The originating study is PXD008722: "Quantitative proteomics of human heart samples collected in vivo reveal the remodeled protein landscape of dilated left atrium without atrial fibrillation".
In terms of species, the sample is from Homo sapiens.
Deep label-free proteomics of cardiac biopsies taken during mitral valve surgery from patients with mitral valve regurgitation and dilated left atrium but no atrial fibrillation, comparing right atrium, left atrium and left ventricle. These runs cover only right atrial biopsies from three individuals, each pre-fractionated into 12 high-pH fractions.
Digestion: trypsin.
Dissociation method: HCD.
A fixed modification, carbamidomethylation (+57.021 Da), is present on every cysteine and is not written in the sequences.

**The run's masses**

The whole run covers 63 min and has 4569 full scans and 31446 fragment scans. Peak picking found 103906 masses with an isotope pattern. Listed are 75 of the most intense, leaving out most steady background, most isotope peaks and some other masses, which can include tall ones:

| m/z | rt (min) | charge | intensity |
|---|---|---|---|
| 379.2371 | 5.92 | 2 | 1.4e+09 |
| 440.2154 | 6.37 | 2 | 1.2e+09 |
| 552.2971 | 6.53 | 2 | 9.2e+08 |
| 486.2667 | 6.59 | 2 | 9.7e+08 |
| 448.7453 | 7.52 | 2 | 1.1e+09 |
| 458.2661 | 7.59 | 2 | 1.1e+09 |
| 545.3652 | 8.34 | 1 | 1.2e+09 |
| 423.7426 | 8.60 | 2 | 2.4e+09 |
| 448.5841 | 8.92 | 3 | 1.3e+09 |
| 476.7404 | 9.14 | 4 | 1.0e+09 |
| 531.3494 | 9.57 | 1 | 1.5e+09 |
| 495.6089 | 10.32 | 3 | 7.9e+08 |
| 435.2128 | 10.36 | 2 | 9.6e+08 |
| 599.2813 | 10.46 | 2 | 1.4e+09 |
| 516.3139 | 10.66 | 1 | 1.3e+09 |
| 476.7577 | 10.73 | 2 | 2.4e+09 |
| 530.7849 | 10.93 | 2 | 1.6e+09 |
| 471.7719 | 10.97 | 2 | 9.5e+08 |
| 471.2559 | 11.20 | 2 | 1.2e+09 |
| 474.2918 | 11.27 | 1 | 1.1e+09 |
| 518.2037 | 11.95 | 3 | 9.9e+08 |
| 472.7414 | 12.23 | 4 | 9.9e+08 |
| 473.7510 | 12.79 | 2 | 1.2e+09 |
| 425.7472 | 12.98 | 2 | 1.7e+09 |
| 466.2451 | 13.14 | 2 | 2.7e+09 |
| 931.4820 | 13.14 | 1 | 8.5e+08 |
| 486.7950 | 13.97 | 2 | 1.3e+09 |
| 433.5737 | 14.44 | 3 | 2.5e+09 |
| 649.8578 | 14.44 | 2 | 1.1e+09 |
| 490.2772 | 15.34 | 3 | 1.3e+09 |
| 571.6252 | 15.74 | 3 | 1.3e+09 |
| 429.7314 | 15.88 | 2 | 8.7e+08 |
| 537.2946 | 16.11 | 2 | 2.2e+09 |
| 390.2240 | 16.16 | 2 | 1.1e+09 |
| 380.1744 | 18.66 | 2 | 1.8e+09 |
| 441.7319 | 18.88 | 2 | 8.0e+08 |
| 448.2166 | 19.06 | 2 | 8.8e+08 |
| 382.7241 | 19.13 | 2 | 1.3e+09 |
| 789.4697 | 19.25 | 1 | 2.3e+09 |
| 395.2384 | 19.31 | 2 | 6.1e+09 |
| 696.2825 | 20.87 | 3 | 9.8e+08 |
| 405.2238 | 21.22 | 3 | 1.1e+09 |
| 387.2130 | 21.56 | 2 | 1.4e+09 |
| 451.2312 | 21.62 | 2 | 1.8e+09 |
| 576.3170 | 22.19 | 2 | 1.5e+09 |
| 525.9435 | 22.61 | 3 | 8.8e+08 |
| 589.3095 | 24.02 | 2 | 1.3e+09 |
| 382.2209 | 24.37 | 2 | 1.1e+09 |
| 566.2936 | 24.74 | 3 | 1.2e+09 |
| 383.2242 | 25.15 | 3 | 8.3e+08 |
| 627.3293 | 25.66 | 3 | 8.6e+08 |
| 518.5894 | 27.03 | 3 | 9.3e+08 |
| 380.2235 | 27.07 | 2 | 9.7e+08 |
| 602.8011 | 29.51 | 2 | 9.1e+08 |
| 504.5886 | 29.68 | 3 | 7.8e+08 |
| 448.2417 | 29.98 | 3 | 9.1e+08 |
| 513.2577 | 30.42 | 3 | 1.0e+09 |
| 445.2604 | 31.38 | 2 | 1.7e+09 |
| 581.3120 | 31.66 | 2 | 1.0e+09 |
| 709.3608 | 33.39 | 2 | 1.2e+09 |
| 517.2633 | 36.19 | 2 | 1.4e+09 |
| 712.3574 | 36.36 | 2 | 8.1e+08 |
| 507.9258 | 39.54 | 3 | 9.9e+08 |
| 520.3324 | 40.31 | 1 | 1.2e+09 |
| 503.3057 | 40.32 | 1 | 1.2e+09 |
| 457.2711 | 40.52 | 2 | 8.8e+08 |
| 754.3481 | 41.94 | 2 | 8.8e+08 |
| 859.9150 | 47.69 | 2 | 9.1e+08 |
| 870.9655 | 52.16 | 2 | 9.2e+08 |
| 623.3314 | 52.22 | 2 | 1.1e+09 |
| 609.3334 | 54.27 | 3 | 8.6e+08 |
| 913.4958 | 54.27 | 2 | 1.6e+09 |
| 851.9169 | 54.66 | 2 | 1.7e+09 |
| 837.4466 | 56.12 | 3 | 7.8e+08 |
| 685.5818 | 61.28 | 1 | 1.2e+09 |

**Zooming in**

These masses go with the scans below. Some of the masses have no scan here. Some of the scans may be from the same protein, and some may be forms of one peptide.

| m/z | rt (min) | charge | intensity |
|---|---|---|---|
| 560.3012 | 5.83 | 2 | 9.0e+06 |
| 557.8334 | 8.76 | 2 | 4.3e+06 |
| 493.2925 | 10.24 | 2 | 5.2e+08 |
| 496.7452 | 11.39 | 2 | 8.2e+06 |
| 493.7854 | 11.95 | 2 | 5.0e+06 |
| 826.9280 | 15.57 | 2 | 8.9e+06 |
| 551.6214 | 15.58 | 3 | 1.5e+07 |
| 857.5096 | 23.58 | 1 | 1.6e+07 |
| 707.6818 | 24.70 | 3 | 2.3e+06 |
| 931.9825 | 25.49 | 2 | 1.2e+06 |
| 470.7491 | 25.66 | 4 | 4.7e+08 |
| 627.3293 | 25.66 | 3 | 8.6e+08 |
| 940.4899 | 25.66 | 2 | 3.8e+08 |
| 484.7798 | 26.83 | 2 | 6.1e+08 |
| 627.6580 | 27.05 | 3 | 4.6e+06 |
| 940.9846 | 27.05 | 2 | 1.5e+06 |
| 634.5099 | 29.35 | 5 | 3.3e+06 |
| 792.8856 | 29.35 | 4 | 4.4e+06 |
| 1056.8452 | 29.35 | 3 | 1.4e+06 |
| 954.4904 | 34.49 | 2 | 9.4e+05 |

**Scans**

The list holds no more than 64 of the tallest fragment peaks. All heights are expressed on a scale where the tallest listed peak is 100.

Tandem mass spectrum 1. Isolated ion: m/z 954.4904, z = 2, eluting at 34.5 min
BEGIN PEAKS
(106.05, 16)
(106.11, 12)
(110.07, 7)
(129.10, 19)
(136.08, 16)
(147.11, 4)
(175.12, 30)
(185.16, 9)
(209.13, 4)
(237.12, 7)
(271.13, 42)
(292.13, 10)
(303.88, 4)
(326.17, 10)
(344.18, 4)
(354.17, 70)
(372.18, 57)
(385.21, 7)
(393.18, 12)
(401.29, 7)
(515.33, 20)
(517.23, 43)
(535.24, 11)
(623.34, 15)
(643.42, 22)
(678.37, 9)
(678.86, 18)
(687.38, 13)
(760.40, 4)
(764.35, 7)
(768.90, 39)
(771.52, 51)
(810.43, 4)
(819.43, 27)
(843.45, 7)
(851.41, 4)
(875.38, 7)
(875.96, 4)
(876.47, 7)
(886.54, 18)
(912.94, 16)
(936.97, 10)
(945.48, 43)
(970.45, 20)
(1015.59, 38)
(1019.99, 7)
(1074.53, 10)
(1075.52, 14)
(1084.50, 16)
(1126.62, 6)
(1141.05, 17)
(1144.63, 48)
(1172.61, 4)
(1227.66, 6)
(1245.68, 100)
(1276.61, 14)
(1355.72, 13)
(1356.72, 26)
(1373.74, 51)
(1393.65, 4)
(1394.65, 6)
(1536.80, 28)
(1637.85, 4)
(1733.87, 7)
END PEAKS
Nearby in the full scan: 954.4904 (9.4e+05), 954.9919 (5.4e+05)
Peptide: [Formyl]-ELTYQTEEDKKNLLR (probable, 90%)
Peak labels: 175.12 [y1], 401.29 [y3], 515.33 [y4], 643.42 [y5], 771.52 [y6], 886.54 [y7], 1015.59 [y8], 1144.63 [y9], 1245.68 [y10], 623.34 [y10^2], 1373.74 [y11], 687.38 [y11^2], 1536.80 [y12], 768.90 [y12^2], 1637.85 [y13], 819.43 [y13^2], 875.96 [y14^2], 271.13 [b2], 372.18 [b3], 535.24 [b4], 764.35 [b6], 1393.65 [b11], 1733.87 [b14], 1126.62 [y9-H2O], 1227.66 [y10-H2O], 1355.72 [y11-H2O], 1356.72 [y11-NH3], 678.37 [y11-H2O^2], 678.86 [y11-NH3^2], 810.43 [y13-H2O^2], 354.17 [b3-H2O], 517.23 [b4-H2O], 875.38 [b7-H2O], 344.18 [a3], 945.48 [p-H2O^2], 292.13 [int YQ], 393.18 [int TYQ], 136.08 [imm. Y], 1394.65 [b11 M+1]

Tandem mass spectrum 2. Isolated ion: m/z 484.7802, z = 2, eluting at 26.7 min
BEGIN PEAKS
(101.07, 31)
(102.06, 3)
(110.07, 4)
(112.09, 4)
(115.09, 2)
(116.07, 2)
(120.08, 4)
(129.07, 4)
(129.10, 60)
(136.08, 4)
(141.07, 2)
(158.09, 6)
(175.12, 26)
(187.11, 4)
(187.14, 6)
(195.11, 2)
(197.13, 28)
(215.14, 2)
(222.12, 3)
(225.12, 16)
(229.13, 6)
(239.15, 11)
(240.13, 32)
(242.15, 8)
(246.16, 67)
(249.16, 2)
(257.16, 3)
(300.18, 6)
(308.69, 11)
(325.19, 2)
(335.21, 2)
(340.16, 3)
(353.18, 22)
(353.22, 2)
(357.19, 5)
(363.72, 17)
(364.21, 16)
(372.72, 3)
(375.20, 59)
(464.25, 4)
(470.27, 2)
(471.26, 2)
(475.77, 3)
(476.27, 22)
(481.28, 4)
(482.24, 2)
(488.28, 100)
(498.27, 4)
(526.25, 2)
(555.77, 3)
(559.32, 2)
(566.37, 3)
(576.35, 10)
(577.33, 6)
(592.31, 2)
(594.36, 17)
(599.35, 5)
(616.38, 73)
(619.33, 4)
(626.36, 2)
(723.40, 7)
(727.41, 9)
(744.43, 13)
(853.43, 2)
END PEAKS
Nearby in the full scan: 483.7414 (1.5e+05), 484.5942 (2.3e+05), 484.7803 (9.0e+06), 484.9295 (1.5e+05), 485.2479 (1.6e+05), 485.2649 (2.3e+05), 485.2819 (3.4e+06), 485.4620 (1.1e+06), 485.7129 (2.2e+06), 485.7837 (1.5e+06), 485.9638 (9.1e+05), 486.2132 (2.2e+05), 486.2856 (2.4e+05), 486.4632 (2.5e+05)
Peptide: [Gln->pyro-Glu]-QIQKLEAR (possible, 50%); else [Gln->pyro-Glu]-QLQKLEAR (possible, 50%)
These differ only by I and L, which have the same mass.
Peak labels under the best match: 175.12 [y1], 246.16 [y2], 375.20 [y3], 488.28 [y4], 616.38 [y5], 308.69 [y5^2], 744.43 [y6], 372.72 [y6^2], 225.12 [b2], 353.18 [b3], 481.28 [b4], 594.36 [b5], 723.40 [b6], 158.09 [y1-NH3], 229.13 [y2-NH3], 357.19 [y3-H2O], 470.27 [y4-H2O], 471.26 [y4-NH3], 599.35 [y5-NH3], 300.18 [y5-NH3^2], 727.41 [y6-NH3], 363.72 [y6-H2O^2], 364.21 [y6-NH3^2], 464.25 [b4-NH3], 576.35 [b5-H2O], 577.33 [b5-NH3], 197.13 [a2], 325.19 [a3], 566.37 [a5], 475.77 [p-H2O^2], 476.27 [p-NH3^2], 242.15 [int IQ], 257.16 [int QK], 101.07 [imm. Q], 102.06 [imm. E], 112.09 [imm. R-NH3]

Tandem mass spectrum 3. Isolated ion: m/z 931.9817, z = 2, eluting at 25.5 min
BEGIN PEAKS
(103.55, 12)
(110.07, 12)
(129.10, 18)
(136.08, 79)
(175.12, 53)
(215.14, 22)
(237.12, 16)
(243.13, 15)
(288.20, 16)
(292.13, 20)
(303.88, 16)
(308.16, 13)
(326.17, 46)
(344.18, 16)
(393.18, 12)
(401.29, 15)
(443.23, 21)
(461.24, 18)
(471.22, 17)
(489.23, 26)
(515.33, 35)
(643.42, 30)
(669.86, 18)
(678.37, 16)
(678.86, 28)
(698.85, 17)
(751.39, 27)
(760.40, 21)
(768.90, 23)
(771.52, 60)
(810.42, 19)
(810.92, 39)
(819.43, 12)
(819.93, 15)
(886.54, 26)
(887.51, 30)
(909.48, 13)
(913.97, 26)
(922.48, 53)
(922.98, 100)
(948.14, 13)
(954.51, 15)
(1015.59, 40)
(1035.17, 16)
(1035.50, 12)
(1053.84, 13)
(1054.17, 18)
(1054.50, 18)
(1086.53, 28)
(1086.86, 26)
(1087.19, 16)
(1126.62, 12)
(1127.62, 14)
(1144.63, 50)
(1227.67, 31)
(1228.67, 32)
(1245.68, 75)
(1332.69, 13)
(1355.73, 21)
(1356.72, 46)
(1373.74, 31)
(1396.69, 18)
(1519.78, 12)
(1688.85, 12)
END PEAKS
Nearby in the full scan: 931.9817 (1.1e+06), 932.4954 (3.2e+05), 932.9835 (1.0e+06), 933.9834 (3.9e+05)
Compared with scan 1, the neutral mass is about 45.02 Da lighter. Recurring here: scan 1's y3, y4, y5, y6, y7, y8, y9 and y10. Shifted by that mass: scan 1's b14 to 1688.85.
Peptide: ELTYQ[Ammonia-loss]TEEDKKNLLR (likely, 75%); else none of these (unlikely, 25%)
Peak labels: 175.12 [y1], 288.20 [y2], 401.29 [y3], 515.33 [y4], 643.42 [y5], 771.52 [y6], 886.54 [y7], 1015.59 [y8], 1144.63 [y9], 1245.68 [y10], 1356.72 [y11], 678.86 [y11^2], 1519.78 [y12], 810.92 [y13^2], 243.13 [b2], 344.18 [b3], 1688.85 [b14], 1126.62 [y9-H2O], 1227.67 [y10-H2O], 669.86 [y11-H2O^2], 751.39 [y12-H2O^2], 326.17 [b3-H2O], 489.23 [b4-H2O], 215.14 [a2], 922.98 [p-H2O^2], 136.08 [imm. Y], 1127.62 [y9-H2O M+1], 1228.67 [y10-H2O M+1]

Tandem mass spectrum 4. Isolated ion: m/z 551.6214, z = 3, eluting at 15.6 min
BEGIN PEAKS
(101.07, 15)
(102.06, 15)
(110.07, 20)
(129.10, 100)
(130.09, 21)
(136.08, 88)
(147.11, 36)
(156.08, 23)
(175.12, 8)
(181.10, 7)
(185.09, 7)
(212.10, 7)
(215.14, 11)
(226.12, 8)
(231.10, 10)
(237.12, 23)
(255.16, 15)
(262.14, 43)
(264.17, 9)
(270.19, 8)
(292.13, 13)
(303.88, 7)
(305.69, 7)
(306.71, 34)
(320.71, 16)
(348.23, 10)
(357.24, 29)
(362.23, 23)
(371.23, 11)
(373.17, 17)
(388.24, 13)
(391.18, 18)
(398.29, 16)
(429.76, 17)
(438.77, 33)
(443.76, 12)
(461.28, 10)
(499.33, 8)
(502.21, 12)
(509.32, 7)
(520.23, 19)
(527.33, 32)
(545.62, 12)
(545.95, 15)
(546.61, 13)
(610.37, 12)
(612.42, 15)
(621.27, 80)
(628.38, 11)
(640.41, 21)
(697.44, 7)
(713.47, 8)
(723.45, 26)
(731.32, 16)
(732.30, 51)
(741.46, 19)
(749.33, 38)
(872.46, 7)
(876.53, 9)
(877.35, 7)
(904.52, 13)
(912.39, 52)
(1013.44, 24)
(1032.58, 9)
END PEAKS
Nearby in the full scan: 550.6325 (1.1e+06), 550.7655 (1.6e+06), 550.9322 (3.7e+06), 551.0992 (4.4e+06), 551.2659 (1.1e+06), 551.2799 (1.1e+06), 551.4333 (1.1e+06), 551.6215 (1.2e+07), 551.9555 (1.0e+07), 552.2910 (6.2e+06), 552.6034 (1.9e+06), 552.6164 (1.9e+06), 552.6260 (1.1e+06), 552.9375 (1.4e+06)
Peptide: RIKELTYQTEEDK (confident, 99%)
Peak labels: 147.11 [y1], 262.14 [y2], 391.18 [y3], 520.23 [y4], 621.27 [y5], 749.33 [y6], 912.39 [y7], 1013.44 [y8], 270.19 [b2], 398.29 [b3], 527.33 [b4], 264.17 [b4^2], 640.41 [b5], 320.71 [b5^2], 741.46 [b6], 371.23 [b6^2], 904.52 [b7], 1032.58 [b8], 129.10 [y1-H2O], 130.09 [y1-NH3], 373.17 [y3-H2O], 502.21 [y4-H2O], 731.32 [y6-H2O], 732.30 [y6-NH3], 509.32 [b4-H2O], 255.16 [b4-H2O^2], 723.45 [b6-H2O], 362.23 [b6-H2O^2], 443.76 [b7-H2O^2], 499.33 [a4], 612.42 [a5], 713.47 [a6], 876.53 [a7], 545.62 [p-H2O^3], 545.95 [p-NH3^3], 215.14 [int LT], 231.10 [int TE], 292.13 [int YQ], 101.07 [imm. Q], 102.06 [imm. E], 136.08 [imm. Y]

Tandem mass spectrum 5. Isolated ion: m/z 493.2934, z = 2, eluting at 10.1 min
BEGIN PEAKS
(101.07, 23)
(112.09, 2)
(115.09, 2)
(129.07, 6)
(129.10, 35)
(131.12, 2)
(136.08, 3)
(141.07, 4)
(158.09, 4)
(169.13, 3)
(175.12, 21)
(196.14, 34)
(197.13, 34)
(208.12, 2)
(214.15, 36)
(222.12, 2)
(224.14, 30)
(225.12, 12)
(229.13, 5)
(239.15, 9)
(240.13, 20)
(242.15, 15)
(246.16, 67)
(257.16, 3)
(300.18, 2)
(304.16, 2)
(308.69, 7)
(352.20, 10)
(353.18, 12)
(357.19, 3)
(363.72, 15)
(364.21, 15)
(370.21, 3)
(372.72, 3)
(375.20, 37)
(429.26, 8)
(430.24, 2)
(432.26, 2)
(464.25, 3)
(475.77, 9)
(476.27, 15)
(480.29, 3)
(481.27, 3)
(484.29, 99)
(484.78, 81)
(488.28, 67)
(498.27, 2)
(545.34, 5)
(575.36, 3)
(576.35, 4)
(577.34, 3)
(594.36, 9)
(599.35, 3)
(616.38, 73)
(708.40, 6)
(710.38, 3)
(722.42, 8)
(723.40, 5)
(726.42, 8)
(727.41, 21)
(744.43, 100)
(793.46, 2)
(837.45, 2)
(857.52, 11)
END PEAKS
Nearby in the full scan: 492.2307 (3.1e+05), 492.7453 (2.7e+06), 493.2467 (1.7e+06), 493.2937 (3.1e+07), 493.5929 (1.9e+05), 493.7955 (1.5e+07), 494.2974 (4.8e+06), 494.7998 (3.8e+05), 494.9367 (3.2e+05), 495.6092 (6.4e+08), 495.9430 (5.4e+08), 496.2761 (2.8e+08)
Peptide: QIQKLEAR (possible, 50%); else QLQKLEAR (possible, 50%)
These differ only by I and L, which have the same mass.
Peak labels under the best match: 175.12 [y1], 246.16 [y2], 375.20 [y3], 488.28 [y4], 616.38 [y5], 308.69 [y5^2], 744.43 [y6], 372.72 [y6^2], 857.52 [y7], 429.26 [y7^2], 242.15 [b2], 370.21 [b3], 158.09 [y1-NH3], 229.13 [y2-NH3], 357.19 [y3-H2O], 599.35 [y5-NH3], 300.18 [y5-NH3^2], 726.42 [y6-H2O], 727.41 [y6-NH3], 363.72 [y6-H2O^2], 364.21 [y6-NH3^2], 224.14 [b2-H2O], 225.12 [b2-NH3], 352.20 [b3-H2O], 353.18 [b3-NH3], 480.29 [b4-H2O], 481.27 [b4-NH3], 594.36 [b5-NH3], 722.42 [b6-H2O], 723.40 [b6-NH3], 793.46 [b7-H2O], 101.07 [a1], 214.15 [a2], 484.29 [p-H2O^2], 484.78 [p-NH3^2], 257.16 [int QK], 112.09 [imm. R-NH3]

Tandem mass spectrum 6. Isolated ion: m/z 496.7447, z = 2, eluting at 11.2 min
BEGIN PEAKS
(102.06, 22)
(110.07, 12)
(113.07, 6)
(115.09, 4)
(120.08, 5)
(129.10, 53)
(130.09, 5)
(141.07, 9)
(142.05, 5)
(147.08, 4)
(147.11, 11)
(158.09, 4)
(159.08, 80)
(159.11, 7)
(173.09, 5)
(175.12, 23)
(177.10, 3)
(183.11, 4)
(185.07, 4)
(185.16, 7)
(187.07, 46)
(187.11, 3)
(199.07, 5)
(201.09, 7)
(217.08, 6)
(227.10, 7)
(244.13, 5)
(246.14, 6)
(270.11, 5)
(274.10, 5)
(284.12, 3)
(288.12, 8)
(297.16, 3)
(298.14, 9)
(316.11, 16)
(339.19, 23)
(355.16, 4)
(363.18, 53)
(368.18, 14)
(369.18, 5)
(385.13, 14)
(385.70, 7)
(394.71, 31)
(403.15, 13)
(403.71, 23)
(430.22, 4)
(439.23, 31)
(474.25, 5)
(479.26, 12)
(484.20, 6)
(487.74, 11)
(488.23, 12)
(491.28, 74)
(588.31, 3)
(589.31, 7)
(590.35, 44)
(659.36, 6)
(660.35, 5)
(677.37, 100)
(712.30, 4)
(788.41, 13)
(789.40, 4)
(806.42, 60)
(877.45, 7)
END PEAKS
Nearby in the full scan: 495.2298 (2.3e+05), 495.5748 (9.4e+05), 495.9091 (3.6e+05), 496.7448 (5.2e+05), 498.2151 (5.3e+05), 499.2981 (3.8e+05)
Peptide: N[Deamidated]AESVKGMR (confident, 99%)
Peak labels: 175.12 [y1], 363.18 [y3], 491.28 [y4], 246.14 [y4^2], 590.35 [y5], 677.37 [y6], 339.19 [y6^2], 806.42 [y7], 403.71 [y7^2], 877.45 [y8], 439.23 [y8^2], 187.07 [b2], 316.11 [b3], 403.15 [b4], 158.09 [y1-NH3], 474.25 [y4-NH3], 659.36 [y6-H2O], 660.35 [y6-NH3], 788.41 [y7-H2O], 789.40 [y7-NH3], 394.71 [y7-H2O^2], 430.22 [y8-H2O^2], 385.13 [b4-H2O], 484.20 [b5-H2O], 159.08 [a2], 288.12 [a3], 487.74 [p-H2O^2], 488.23 [p-NH3^2], 159.11 [int SV-CO], 173.09 [int AE-CO], 187.11 [int SV], 199.07 [int ES-H2O], 201.09 [int AE], 217.08 [int ES], 102.06 [imm. E]

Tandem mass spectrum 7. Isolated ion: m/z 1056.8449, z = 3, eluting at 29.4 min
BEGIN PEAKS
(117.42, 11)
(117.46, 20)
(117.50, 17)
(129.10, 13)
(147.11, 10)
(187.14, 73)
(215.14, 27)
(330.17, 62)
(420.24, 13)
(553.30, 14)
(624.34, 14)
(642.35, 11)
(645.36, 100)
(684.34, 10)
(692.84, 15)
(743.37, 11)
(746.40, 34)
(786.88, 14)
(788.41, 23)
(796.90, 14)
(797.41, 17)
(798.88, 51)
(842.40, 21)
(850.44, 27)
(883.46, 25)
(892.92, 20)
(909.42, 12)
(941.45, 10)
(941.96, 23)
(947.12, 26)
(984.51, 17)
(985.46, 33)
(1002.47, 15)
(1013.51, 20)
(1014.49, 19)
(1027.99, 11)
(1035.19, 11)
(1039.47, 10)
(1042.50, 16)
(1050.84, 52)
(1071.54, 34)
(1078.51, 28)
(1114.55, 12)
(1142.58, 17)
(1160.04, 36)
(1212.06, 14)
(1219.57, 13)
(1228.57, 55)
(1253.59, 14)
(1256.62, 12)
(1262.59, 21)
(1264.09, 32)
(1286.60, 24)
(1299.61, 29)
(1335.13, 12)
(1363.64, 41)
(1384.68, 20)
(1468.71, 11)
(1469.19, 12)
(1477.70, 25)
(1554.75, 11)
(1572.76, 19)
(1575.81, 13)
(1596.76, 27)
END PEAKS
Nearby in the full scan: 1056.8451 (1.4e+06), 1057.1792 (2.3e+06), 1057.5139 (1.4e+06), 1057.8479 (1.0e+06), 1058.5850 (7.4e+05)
Peptide: TIDLGAAAHYTGDKASPDQNASTHTPQSSVK (confident, 99%)
Peak labels: 147.11 [y1], 420.24 [y4], 645.36 [y6], 746.40 [y7], 883.46 [y8], 984.51 [y9], 1071.54 [y10], 1142.58 [y11], 1256.62 [y12], 1384.68 [y13], 692.84 [y13^2], 1596.76 [y15], 798.88 [y15^2], 842.40 [y16^2], 941.96 [y18^2], 1027.99 [y20^2], 1078.51 [y21^2], 1160.04 [y22^2], 1228.57 [y23^2], 1264.09 [y24^2], 1299.61 [y25^2], 1335.13 [y26^2], 1363.64 [y27^2], 947.12 [y28^3], 1477.70 [y29^2], 985.46 [y29^3], 215.14 [b2], 330.17 [b3], 642.35 [b7], 850.44 [b9], 1013.51 [b10], 1114.55 [b11], 1286.60 [b13], 743.37 [b15^2], 1572.76 [b16], 786.88 [b16^2], 892.92 [b18^2], 1212.06 [b24^2], 1262.59 [b25^2], 129.10 [y1-H2O], 684.34 [y13-NH3^2], 1219.57 [y23-H2O^2], 1469.19 [y29-NH3^2], 553.30 [b6-H2O], 624.34 [b7-H2O], 1468.71 [b15-NH3], 1554.75 [b16-H2O], 1253.59 [b25-H2O^2], 187.14 [a2], 1050.84 [p-H2O^3]

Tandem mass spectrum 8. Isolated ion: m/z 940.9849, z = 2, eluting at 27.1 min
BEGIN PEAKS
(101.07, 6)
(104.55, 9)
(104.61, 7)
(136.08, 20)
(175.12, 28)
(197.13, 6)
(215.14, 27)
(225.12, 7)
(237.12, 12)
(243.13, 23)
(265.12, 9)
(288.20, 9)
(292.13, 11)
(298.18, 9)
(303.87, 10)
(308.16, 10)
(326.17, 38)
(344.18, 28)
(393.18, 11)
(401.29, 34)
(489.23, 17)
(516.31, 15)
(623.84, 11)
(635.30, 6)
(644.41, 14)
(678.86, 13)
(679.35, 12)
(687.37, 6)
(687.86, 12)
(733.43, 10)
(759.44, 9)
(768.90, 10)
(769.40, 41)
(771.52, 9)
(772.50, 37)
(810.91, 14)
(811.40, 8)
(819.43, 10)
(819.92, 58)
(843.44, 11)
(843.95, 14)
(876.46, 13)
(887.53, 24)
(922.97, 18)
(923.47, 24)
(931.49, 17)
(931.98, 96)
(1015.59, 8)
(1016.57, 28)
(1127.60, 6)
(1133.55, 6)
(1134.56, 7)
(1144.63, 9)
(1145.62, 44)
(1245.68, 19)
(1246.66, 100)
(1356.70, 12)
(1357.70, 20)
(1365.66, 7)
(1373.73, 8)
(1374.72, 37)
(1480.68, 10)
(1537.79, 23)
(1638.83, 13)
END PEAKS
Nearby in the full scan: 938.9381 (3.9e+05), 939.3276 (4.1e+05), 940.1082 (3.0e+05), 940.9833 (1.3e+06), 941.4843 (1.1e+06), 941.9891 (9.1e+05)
Peptide: ELTYQTEEDKKN[Deamidated]LLR (confident, 99%)
Peak labels: 175.12 [y1], 288.20 [y2], 401.29 [y3], 516.31 [y4], 644.41 [y5], 772.50 [y6], 887.53 [y7], 1016.57 [y8], 1145.62 [y9], 1246.66 [y10], 623.84 [y10^2], 1374.72 [y11], 687.86 [y11^2], 1537.79 [y12], 769.40 [y12^2], 1638.83 [y13], 819.92 [y13^2], 876.46 [y14^2], 243.13 [b2], 344.18 [b3], 635.30 [b5], 1365.66 [b11], 1480.68 [b12], 1127.60 [y9-H2O], 1356.70 [y11-H2O], 1357.70 [y11-NH3], 678.86 [y11-H2O^2], 679.35 [y11-NH3^2], 810.91 [y13-H2O^2], 811.40 [y13-NH3^2], 225.12 [b2-H2O], 326.17 [b3-H2O], 489.23 [b4-H2O], 215.14 [a2], 931.98 [p-H2O^2], 237.12 [int TY-CO], 265.12 [int TY], 292.13 [int YQ], 393.18 [int TYQ], 101.07 [imm. Q], 136.08 [imm. Y]

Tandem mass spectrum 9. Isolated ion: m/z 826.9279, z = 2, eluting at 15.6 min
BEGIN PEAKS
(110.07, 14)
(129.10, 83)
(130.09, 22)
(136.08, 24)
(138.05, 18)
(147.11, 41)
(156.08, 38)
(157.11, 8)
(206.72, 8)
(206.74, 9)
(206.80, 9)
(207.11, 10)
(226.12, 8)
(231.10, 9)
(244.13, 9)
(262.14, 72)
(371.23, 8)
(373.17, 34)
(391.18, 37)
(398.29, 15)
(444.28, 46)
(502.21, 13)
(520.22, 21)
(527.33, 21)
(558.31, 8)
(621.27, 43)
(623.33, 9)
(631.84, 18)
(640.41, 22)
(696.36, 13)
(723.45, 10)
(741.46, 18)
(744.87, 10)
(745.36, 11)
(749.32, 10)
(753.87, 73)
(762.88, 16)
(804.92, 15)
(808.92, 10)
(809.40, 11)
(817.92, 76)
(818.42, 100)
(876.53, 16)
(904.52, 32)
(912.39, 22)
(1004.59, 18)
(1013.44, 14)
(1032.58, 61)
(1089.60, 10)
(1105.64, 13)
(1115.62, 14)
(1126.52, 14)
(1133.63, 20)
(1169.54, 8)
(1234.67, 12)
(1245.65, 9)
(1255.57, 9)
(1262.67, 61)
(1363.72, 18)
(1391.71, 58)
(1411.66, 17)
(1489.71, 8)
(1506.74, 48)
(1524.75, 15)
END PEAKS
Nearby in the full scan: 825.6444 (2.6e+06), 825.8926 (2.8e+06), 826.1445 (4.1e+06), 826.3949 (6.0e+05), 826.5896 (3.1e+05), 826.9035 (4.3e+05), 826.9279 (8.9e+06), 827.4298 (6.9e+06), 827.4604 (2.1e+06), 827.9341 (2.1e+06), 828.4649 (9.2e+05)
The same neutral mass as scan 4, in a different charge state and at about the same time. Recurring here: scan 4's b8, y1, y2, y3, y4, y5, y7 and y8.
Peptide: RIKELTYQTEEDK (confident, 99%)
Peak labels: 147.11 [y1], 262.14 [y2], 391.18 [y3], 520.22 [y4], 621.27 [y5], 912.39 [y7], 1013.44 [y8], 1126.52 [y9], 1255.57 [y10], 398.29 [b3], 527.33 [b4], 640.41 [b5], 741.46 [b6], 904.52 [b7], 1032.58 [b8], 1133.63 [b9], 1262.67 [b10], 631.84 [b10^2], 1391.71 [b11], 696.36 [b11^2], 1506.74 [b12], 753.87 [b12^2], 129.10 [y1-H2O], 130.09 [y1-NH3], 244.13 [y2-H2O], 373.17 [y3-H2O], 502.21 [y4-H2O], 723.45 [b6-H2O], 1115.62 [b9-H2O], 558.31 [b9-H2O^2], 1245.65 [b10-NH3], 1489.71 [b12-NH3], 744.87 [b12-H2O^2], 745.36 [b12-NH3^2], 876.53 [a7], 1004.59 [a8], 1105.64 [a9], 1234.67 [a10], 1363.72 [a11], 817.92 [p-H2O^2], 818.42 [p-NH3^2], 231.10 [int TE], 371.23 [int IKE], 136.08 [imm. Y]

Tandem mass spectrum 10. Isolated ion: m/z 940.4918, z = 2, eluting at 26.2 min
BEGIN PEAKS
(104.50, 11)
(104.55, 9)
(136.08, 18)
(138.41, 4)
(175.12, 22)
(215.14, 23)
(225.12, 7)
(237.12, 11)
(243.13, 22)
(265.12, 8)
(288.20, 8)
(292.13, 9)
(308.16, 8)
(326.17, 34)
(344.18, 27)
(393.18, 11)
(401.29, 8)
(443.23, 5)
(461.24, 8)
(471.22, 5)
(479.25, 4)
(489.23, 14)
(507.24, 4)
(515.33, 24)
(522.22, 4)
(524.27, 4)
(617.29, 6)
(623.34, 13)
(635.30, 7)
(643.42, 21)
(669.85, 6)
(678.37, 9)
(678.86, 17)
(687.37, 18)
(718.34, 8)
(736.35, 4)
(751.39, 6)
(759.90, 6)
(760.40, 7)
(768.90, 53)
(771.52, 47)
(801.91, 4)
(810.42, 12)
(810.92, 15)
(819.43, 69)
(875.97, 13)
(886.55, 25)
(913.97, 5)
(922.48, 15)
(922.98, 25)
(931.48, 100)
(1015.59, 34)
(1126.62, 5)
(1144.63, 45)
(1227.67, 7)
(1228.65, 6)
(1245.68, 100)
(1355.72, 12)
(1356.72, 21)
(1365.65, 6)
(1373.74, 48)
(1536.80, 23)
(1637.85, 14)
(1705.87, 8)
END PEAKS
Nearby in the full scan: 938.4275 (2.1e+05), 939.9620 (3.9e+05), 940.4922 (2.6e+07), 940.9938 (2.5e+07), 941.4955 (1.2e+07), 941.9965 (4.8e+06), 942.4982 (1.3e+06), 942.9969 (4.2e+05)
Against scan 8, the neutral mass is about 0.99 Da lighter. Recurring here: scan 8's b2, b3, b5, b11, y1, y2 and y3. Shifted by that mass: scan 8's y4 to 515.33, y5 to 643.42, y6 to 771.52, y7 to 886.55, y8 to 1015.59.
Peptide: ELTYQTEEDKKNLLR (confident, 99%)
Peak labels: 175.12 [y1], 288.20 [y2], 401.29 [y3], 515.33 [y4], 643.42 [y5], 771.52 [y6], 886.55 [y7], 1015.59 [y8], 1144.63 [y9], 1245.68 [y10], 623.34 [y10^2], 1373.74 [y11], 687.37 [y11^2], 1536.80 [y12], 768.90 [y12^2], 1637.85 [y13], 819.43 [y13^2], 875.97 [y14^2], 243.13 [b2], 344.18 [b3], 507.24 [b4], 635.30 [b5], 736.35 [b6], 1365.65 [b11], 1705.87 [b14], 1126.62 [y9-H2O], 1227.67 [y10-H2O], 1228.65 [y10-NH3], 1355.72 [y11-H2O], 1356.72 [y11-NH3], 678.37 [y11-H2O^2], 678.86 [y11-NH3^2], 759.90 [y12-H2O^2], 760.40 [y12-NH3^2], 810.42 [y13-H2O^2], 810.92 [y13-NH3^2], 225.12 [b2-H2O], 326.17 [b3-H2O], 489.23 [b4-H2O], 617.29 [b5-H2O], 718.34 [b6-H2O], 215.14 [a2], 479.25 [a4], 931.48 [p-H2O^2], 237.12 [int TY-CO], 265.12 [int TY], 292.13 [int YQ], 393.18 [int TYQ], 522.22 [int YQTE], 136.08 [imm. Y]

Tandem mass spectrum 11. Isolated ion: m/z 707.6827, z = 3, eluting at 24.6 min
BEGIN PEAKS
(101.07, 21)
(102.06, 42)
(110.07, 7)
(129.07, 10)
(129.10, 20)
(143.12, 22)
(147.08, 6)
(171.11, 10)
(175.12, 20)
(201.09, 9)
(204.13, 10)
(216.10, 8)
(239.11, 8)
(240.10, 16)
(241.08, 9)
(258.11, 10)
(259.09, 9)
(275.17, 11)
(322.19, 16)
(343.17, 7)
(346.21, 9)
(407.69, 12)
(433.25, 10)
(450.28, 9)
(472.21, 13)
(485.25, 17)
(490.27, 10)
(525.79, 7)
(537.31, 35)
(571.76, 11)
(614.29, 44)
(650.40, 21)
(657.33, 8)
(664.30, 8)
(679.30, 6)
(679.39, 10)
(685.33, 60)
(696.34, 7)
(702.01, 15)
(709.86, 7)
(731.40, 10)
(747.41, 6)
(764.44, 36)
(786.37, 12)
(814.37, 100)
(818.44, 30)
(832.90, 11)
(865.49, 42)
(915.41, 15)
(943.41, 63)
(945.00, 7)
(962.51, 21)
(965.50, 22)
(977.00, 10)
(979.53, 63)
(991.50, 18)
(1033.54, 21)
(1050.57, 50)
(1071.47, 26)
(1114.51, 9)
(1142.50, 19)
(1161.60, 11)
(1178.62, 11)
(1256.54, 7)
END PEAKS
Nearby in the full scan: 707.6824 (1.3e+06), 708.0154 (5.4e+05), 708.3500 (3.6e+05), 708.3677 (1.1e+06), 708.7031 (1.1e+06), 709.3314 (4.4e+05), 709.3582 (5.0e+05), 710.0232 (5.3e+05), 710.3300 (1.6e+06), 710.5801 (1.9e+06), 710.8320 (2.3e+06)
Peptide: RQAEEAEEQANTNLSKFR (confident, 99%)
Peak labels: 175.12 [y1], 322.19 [y2], 450.28 [y3], 537.31 [y4], 650.40 [y5], 764.44 [y6], 865.49 [y7], 433.25 [y7^2], 979.53 [y8], 490.27 [y8^2], 1050.57 [y9], 525.79 [y9^2], 1178.62 [y10], 485.25 [b4], 614.29 [b5], 685.33 [b6], 343.17 [b6^2], 814.37 [b7], 407.69 [b7^2], 943.41 [b8], 472.21 [b8^2], 1071.47 [b9], 1142.50 [b10], 571.76 [b10^2], 1256.54 [b11], 679.30 [b12^2], 747.41 [y6-NH3], 962.51 [y8-NH3], 1033.54 [y9-NH3], 1161.60 [y10-NH3], 709.86 [y12-H2O^2], 657.33 [a6], 786.37 [a7], 915.41 [a8], 1114.51 [a10], 702.01 [p-NH3^3], 201.09 [int AE], 216.10 [int NT], 240.10 [int EQ-H2O], 241.08 [int EE-H2O], 258.11 [int EQ], 259.09 [int EE], 101.07 [imm. Q], 102.06 [imm. E]

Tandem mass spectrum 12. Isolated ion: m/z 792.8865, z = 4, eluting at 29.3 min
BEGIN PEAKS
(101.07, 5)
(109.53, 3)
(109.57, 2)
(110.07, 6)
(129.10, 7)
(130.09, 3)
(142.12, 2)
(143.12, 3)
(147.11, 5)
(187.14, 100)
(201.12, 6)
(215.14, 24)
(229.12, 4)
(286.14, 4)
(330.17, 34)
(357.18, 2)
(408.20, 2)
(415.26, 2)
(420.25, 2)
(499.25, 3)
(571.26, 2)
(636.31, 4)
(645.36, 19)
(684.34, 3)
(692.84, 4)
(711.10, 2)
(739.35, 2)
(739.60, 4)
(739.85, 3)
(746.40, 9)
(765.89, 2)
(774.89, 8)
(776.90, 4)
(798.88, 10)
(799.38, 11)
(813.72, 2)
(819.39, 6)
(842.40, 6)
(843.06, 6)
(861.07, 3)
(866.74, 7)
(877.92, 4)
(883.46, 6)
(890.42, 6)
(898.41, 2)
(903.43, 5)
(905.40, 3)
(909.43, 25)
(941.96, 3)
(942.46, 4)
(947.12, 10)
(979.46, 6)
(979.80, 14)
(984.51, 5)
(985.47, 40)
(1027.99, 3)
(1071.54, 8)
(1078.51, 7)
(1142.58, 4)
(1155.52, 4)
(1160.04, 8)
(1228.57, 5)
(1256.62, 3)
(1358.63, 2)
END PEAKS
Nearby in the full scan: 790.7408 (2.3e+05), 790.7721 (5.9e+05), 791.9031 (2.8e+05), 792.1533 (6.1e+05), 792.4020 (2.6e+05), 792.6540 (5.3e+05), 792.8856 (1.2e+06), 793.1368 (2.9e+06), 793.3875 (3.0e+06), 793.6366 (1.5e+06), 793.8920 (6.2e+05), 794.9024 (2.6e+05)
The same neutral mass as scan 7, at another charge and at about the same time. Recurring here: scan 7's y16^2, y18^2, y20^2, y21^2, y22^2, y23^2, y28^3 and y29^3.
Peptide: TIDLGAAAHYTGDKASPDQNASTHTPQSSVK (confident, 99%)
Peak labels: 147.11 [y1], 420.25 [y4], 645.36 [y6], 746.40 [y7], 883.46 [y8], 984.51 [y9], 1071.54 [y10], 1142.58 [y11], 1256.62 [y12], 692.84 [y13^2], 798.88 [y15^2], 842.40 [y16^2], 877.92 [y17^2], 941.96 [y18^2], 1027.99 [y20^2], 1078.51 [y21^2], 1160.04 [y22^2], 1228.57 [y23^2], 819.39 [y23^3], 843.06 [y24^3], 866.74 [y25^3], 890.42 [y26^3], 909.43 [y27^3], 947.12 [y28^3], 985.47 [y29^3], 739.35 [y29^4], 215.14 [b2], 330.17 [b3], 129.10 [y1-H2O], 130.09 [y1-NH3], 187.14 [a2], 201.12 [int ID-CO], 229.12 [int ID], 286.14 [int DLG], 357.18 [int DLGA], 499.25 [int PQSSV], 101.07 [imm. Q], 110.07 [imm. H], 739.60 [y29^4 M+1], 739.85 [y29^4 M+2], 799.38 [y15^2 M+1], 942.46 [y18^2 M+1]

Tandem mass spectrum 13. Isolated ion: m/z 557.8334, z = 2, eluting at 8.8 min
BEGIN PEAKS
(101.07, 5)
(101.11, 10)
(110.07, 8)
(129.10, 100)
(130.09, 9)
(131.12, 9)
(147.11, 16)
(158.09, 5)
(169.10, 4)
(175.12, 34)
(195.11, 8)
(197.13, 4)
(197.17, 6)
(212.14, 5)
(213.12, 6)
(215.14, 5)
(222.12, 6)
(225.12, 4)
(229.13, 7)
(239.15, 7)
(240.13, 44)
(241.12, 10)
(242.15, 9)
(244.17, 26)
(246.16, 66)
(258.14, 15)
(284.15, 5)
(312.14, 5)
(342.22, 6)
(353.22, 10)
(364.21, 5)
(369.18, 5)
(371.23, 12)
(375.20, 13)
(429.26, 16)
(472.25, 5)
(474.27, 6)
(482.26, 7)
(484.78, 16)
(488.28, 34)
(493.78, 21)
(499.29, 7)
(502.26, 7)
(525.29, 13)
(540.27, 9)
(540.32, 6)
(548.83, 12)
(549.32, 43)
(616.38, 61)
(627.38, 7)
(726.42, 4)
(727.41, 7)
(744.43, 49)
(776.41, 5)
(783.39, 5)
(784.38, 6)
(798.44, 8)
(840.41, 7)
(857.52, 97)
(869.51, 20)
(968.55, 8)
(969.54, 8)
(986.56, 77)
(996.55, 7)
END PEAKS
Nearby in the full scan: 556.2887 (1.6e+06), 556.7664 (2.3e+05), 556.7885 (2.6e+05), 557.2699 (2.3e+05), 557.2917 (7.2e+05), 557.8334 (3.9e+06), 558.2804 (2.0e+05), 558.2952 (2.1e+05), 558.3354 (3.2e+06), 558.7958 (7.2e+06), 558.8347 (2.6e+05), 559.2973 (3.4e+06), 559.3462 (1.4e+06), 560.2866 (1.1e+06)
Peptide: KQ[Deamidated]IQKLEAR (possible, 50%); else KQ[Deamidated]LQKLEAR (possible, 50%)
These differ only by I and L, which have the same mass.
Peak labels under the best match: 175.12 [y1], 246.16 [y2], 375.20 [y3], 488.28 [y4], 616.38 [y5], 744.43 [y6], 857.52 [y7], 429.26 [y7^2], 986.56 [y8], 493.78 [y8^2], 258.14 [b2], 371.23 [b3], 499.29 [b4], 627.38 [b5], 869.51 [b7], 158.09 [y1-NH3], 229.13 [y2-NH3], 726.42 [y6-H2O], 727.41 [y6-NH3], 364.21 [y6-NH3^2], 968.55 [y8-H2O], 969.54 [y8-NH3], 484.78 [y8-H2O^2], 240.13 [b2-H2O], 241.12 [b2-NH3], 353.22 [b3-H2O], 482.26 [b4-NH3], 101.11 [a1], 548.83 [p-H2O^2], 549.32 [p-NH3^2], 242.15 [int IQ], 101.07 [imm. Q]

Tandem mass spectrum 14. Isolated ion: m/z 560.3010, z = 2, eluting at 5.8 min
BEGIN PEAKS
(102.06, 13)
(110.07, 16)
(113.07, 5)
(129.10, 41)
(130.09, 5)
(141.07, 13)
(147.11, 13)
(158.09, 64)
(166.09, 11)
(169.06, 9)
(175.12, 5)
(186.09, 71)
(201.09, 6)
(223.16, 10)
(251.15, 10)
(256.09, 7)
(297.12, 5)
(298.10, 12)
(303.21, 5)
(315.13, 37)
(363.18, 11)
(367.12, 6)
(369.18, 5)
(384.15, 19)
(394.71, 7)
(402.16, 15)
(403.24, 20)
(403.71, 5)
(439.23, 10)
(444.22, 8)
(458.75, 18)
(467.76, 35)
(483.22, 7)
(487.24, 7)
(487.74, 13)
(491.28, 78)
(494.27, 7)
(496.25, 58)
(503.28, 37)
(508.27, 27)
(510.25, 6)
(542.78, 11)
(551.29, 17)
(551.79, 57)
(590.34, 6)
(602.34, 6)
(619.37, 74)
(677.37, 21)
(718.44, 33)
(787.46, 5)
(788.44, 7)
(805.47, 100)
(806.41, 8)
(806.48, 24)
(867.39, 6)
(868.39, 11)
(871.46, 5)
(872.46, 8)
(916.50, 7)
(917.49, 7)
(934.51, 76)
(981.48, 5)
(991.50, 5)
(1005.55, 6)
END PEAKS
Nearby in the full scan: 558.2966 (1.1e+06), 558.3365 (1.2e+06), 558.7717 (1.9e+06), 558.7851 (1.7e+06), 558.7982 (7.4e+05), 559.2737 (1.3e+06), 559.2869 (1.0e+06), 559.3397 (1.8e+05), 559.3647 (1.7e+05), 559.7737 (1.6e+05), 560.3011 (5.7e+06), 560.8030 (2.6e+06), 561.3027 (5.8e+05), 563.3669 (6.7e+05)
Peptide: NAESVKGMRK (confident, 99%)
Peak labels: 147.11 [y1], 303.21 [y2], 491.28 [y4], 619.37 [y5], 718.44 [y6], 805.47 [y7], 403.24 [y7^2], 934.51 [y8], 467.76 [y8^2], 1005.55 [y9], 503.28 [y9^2], 186.09 [b2], 315.13 [b3], 402.16 [b4], 487.24 [b9^2], 129.10 [y1-H2O], 130.09 [y1-NH3], 602.34 [y5-NH3], 787.46 [y7-H2O], 788.44 [y7-NH3], 916.50 [y8-H2O], 917.49 [y8-NH3], 458.75 [y8-H2O^2], 494.27 [y9-H2O^2], 169.06 [b2-NH3], 297.12 [b3-H2O], 298.10 [b3-NH3], 384.15 [b4-H2O], 483.22 [b5-H2O], 158.09 [a2], 551.29 [p-H2O^2], 551.79 [p-NH3^2], 201.09 [int AE], 102.06 [imm. E]

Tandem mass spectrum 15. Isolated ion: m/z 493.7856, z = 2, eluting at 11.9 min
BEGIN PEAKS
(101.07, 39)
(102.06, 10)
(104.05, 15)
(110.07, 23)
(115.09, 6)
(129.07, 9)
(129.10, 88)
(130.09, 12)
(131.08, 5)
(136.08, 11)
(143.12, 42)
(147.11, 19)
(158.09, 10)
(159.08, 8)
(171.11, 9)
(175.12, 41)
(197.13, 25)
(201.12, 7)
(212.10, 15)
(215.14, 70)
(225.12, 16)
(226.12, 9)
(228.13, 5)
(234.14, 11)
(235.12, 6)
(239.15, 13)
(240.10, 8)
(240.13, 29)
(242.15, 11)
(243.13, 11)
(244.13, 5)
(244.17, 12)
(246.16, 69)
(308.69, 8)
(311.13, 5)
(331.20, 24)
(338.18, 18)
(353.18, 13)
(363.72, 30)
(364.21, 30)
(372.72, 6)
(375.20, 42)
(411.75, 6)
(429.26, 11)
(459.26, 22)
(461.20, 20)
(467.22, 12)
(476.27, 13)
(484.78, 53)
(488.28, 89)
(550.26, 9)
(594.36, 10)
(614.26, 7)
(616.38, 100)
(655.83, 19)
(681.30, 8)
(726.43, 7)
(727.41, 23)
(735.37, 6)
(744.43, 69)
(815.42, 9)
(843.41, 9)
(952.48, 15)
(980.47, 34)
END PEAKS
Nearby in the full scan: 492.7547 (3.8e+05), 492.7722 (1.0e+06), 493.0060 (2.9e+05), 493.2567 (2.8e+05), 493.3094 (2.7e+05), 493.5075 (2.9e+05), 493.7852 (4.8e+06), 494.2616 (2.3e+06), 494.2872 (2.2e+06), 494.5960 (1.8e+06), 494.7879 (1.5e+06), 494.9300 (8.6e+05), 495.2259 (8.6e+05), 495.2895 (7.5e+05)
Peptide: Q[Deamidated]IQKLEAR (possible, 50%); else Q[Deamidated]LQKLEAR (possible, 50%)
These differ only by I and L, which have the same mass.
Peak labels under the best match: 175.12 [y1], 246.16 [y2], 375.20 [y3], 488.28 [y4], 616.38 [y5], 308.69 [y5^2], 744.43 [y6], 372.72 [y6^2], 429.26 [y7^2], 243.13 [b2], 158.09 [y1-NH3], 726.43 [y6-H2O], 727.41 [y6-NH3], 363.72 [y6-H2O^2], 364.21 [y6-NH3^2], 225.12 [b2-H2O], 353.18 [b3-H2O], 594.36 [b5-H2O], 102.06 [a1], 215.14 [a2], 484.78 [p-H2O^2], 242.15 [int IQ], 101.07 [imm. Q]

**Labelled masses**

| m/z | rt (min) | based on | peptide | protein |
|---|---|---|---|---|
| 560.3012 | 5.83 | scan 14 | NAESVKGMRK | MYH6 (or a close relative) |
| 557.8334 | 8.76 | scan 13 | KQ[Deamidated]IQKLEAR (I or L uncertain) | MYH6 (or a close relative) |
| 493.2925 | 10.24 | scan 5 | QIQKLEAR (I or L uncertain) | MYH6 (or a close relative) |
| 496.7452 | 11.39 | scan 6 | N[Deamidated]AESVKGMR | MYH6 (or a close relative) |
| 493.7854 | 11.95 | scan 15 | Q[Deamidated]IQKLEAR (I or L uncertain) | MYH6 (or a close relative) |
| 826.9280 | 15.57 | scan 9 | RIKELTYQTEEDK | MYH6 |
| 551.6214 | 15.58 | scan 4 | RIKELTYQTEEDK | MYH6 |
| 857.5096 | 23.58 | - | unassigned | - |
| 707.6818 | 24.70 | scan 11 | RQAEEAEEQANTNLSKFR | MYH6 (or a close relative) |
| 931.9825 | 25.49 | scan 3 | ELTYQ[Ammonia-loss]TEEDKKNLLR (uncertain) | MYH6, if the peptide is right |
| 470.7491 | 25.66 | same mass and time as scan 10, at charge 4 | ELTYQTEEDKKNLLR | MYH6 |
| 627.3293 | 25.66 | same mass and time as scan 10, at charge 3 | ELTYQTEEDKKNLLR | MYH6 |
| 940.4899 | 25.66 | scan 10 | ELTYQTEEDKKNLLR | MYH6 |
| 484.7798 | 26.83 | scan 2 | [Gln->pyro-Glu]-QIQKLEAR (I or L uncertain) | MYH6 (or a close relative) |
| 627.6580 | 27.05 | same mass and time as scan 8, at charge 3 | ELTYQTEEDKKN[Deamidated]LLR | MYH6 |
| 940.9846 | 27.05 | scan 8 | ELTYQTEEDKKN[Deamidated]LLR | MYH6 |
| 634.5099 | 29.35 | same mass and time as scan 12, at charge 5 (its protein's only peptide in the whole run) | TIDLGAAAHYTGDKASPDQNASTHTPQSSVK | CLINT1 (rests on one peptide) |
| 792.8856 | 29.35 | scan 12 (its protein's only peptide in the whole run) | TIDLGAAAHYTGDKASPDQNASTHTPQSSVK | CLINT1 (rests on one peptide) |
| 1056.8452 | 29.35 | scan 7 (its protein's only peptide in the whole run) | TIDLGAAAHYTGDKASPDQNASTHTPQSSVK | CLINT1 (rests on one peptide) |
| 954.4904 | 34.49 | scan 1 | [Formyl]-ELTYQTEEDKKNLLR | MYH6 |

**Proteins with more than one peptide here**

- Scans 1, 2, 4, 5, 6, 8, 9, 10, 11, 13, 14 and 15: 7 peptides of Myosin-6 (MYH6, P13533). These scans cover residues 1812-1820, 1835-1844, 1848-1865 and 1882-1899 of its 1939 residues. 5 of the peptides could also come from a close relative. Scan 3 may belong here too.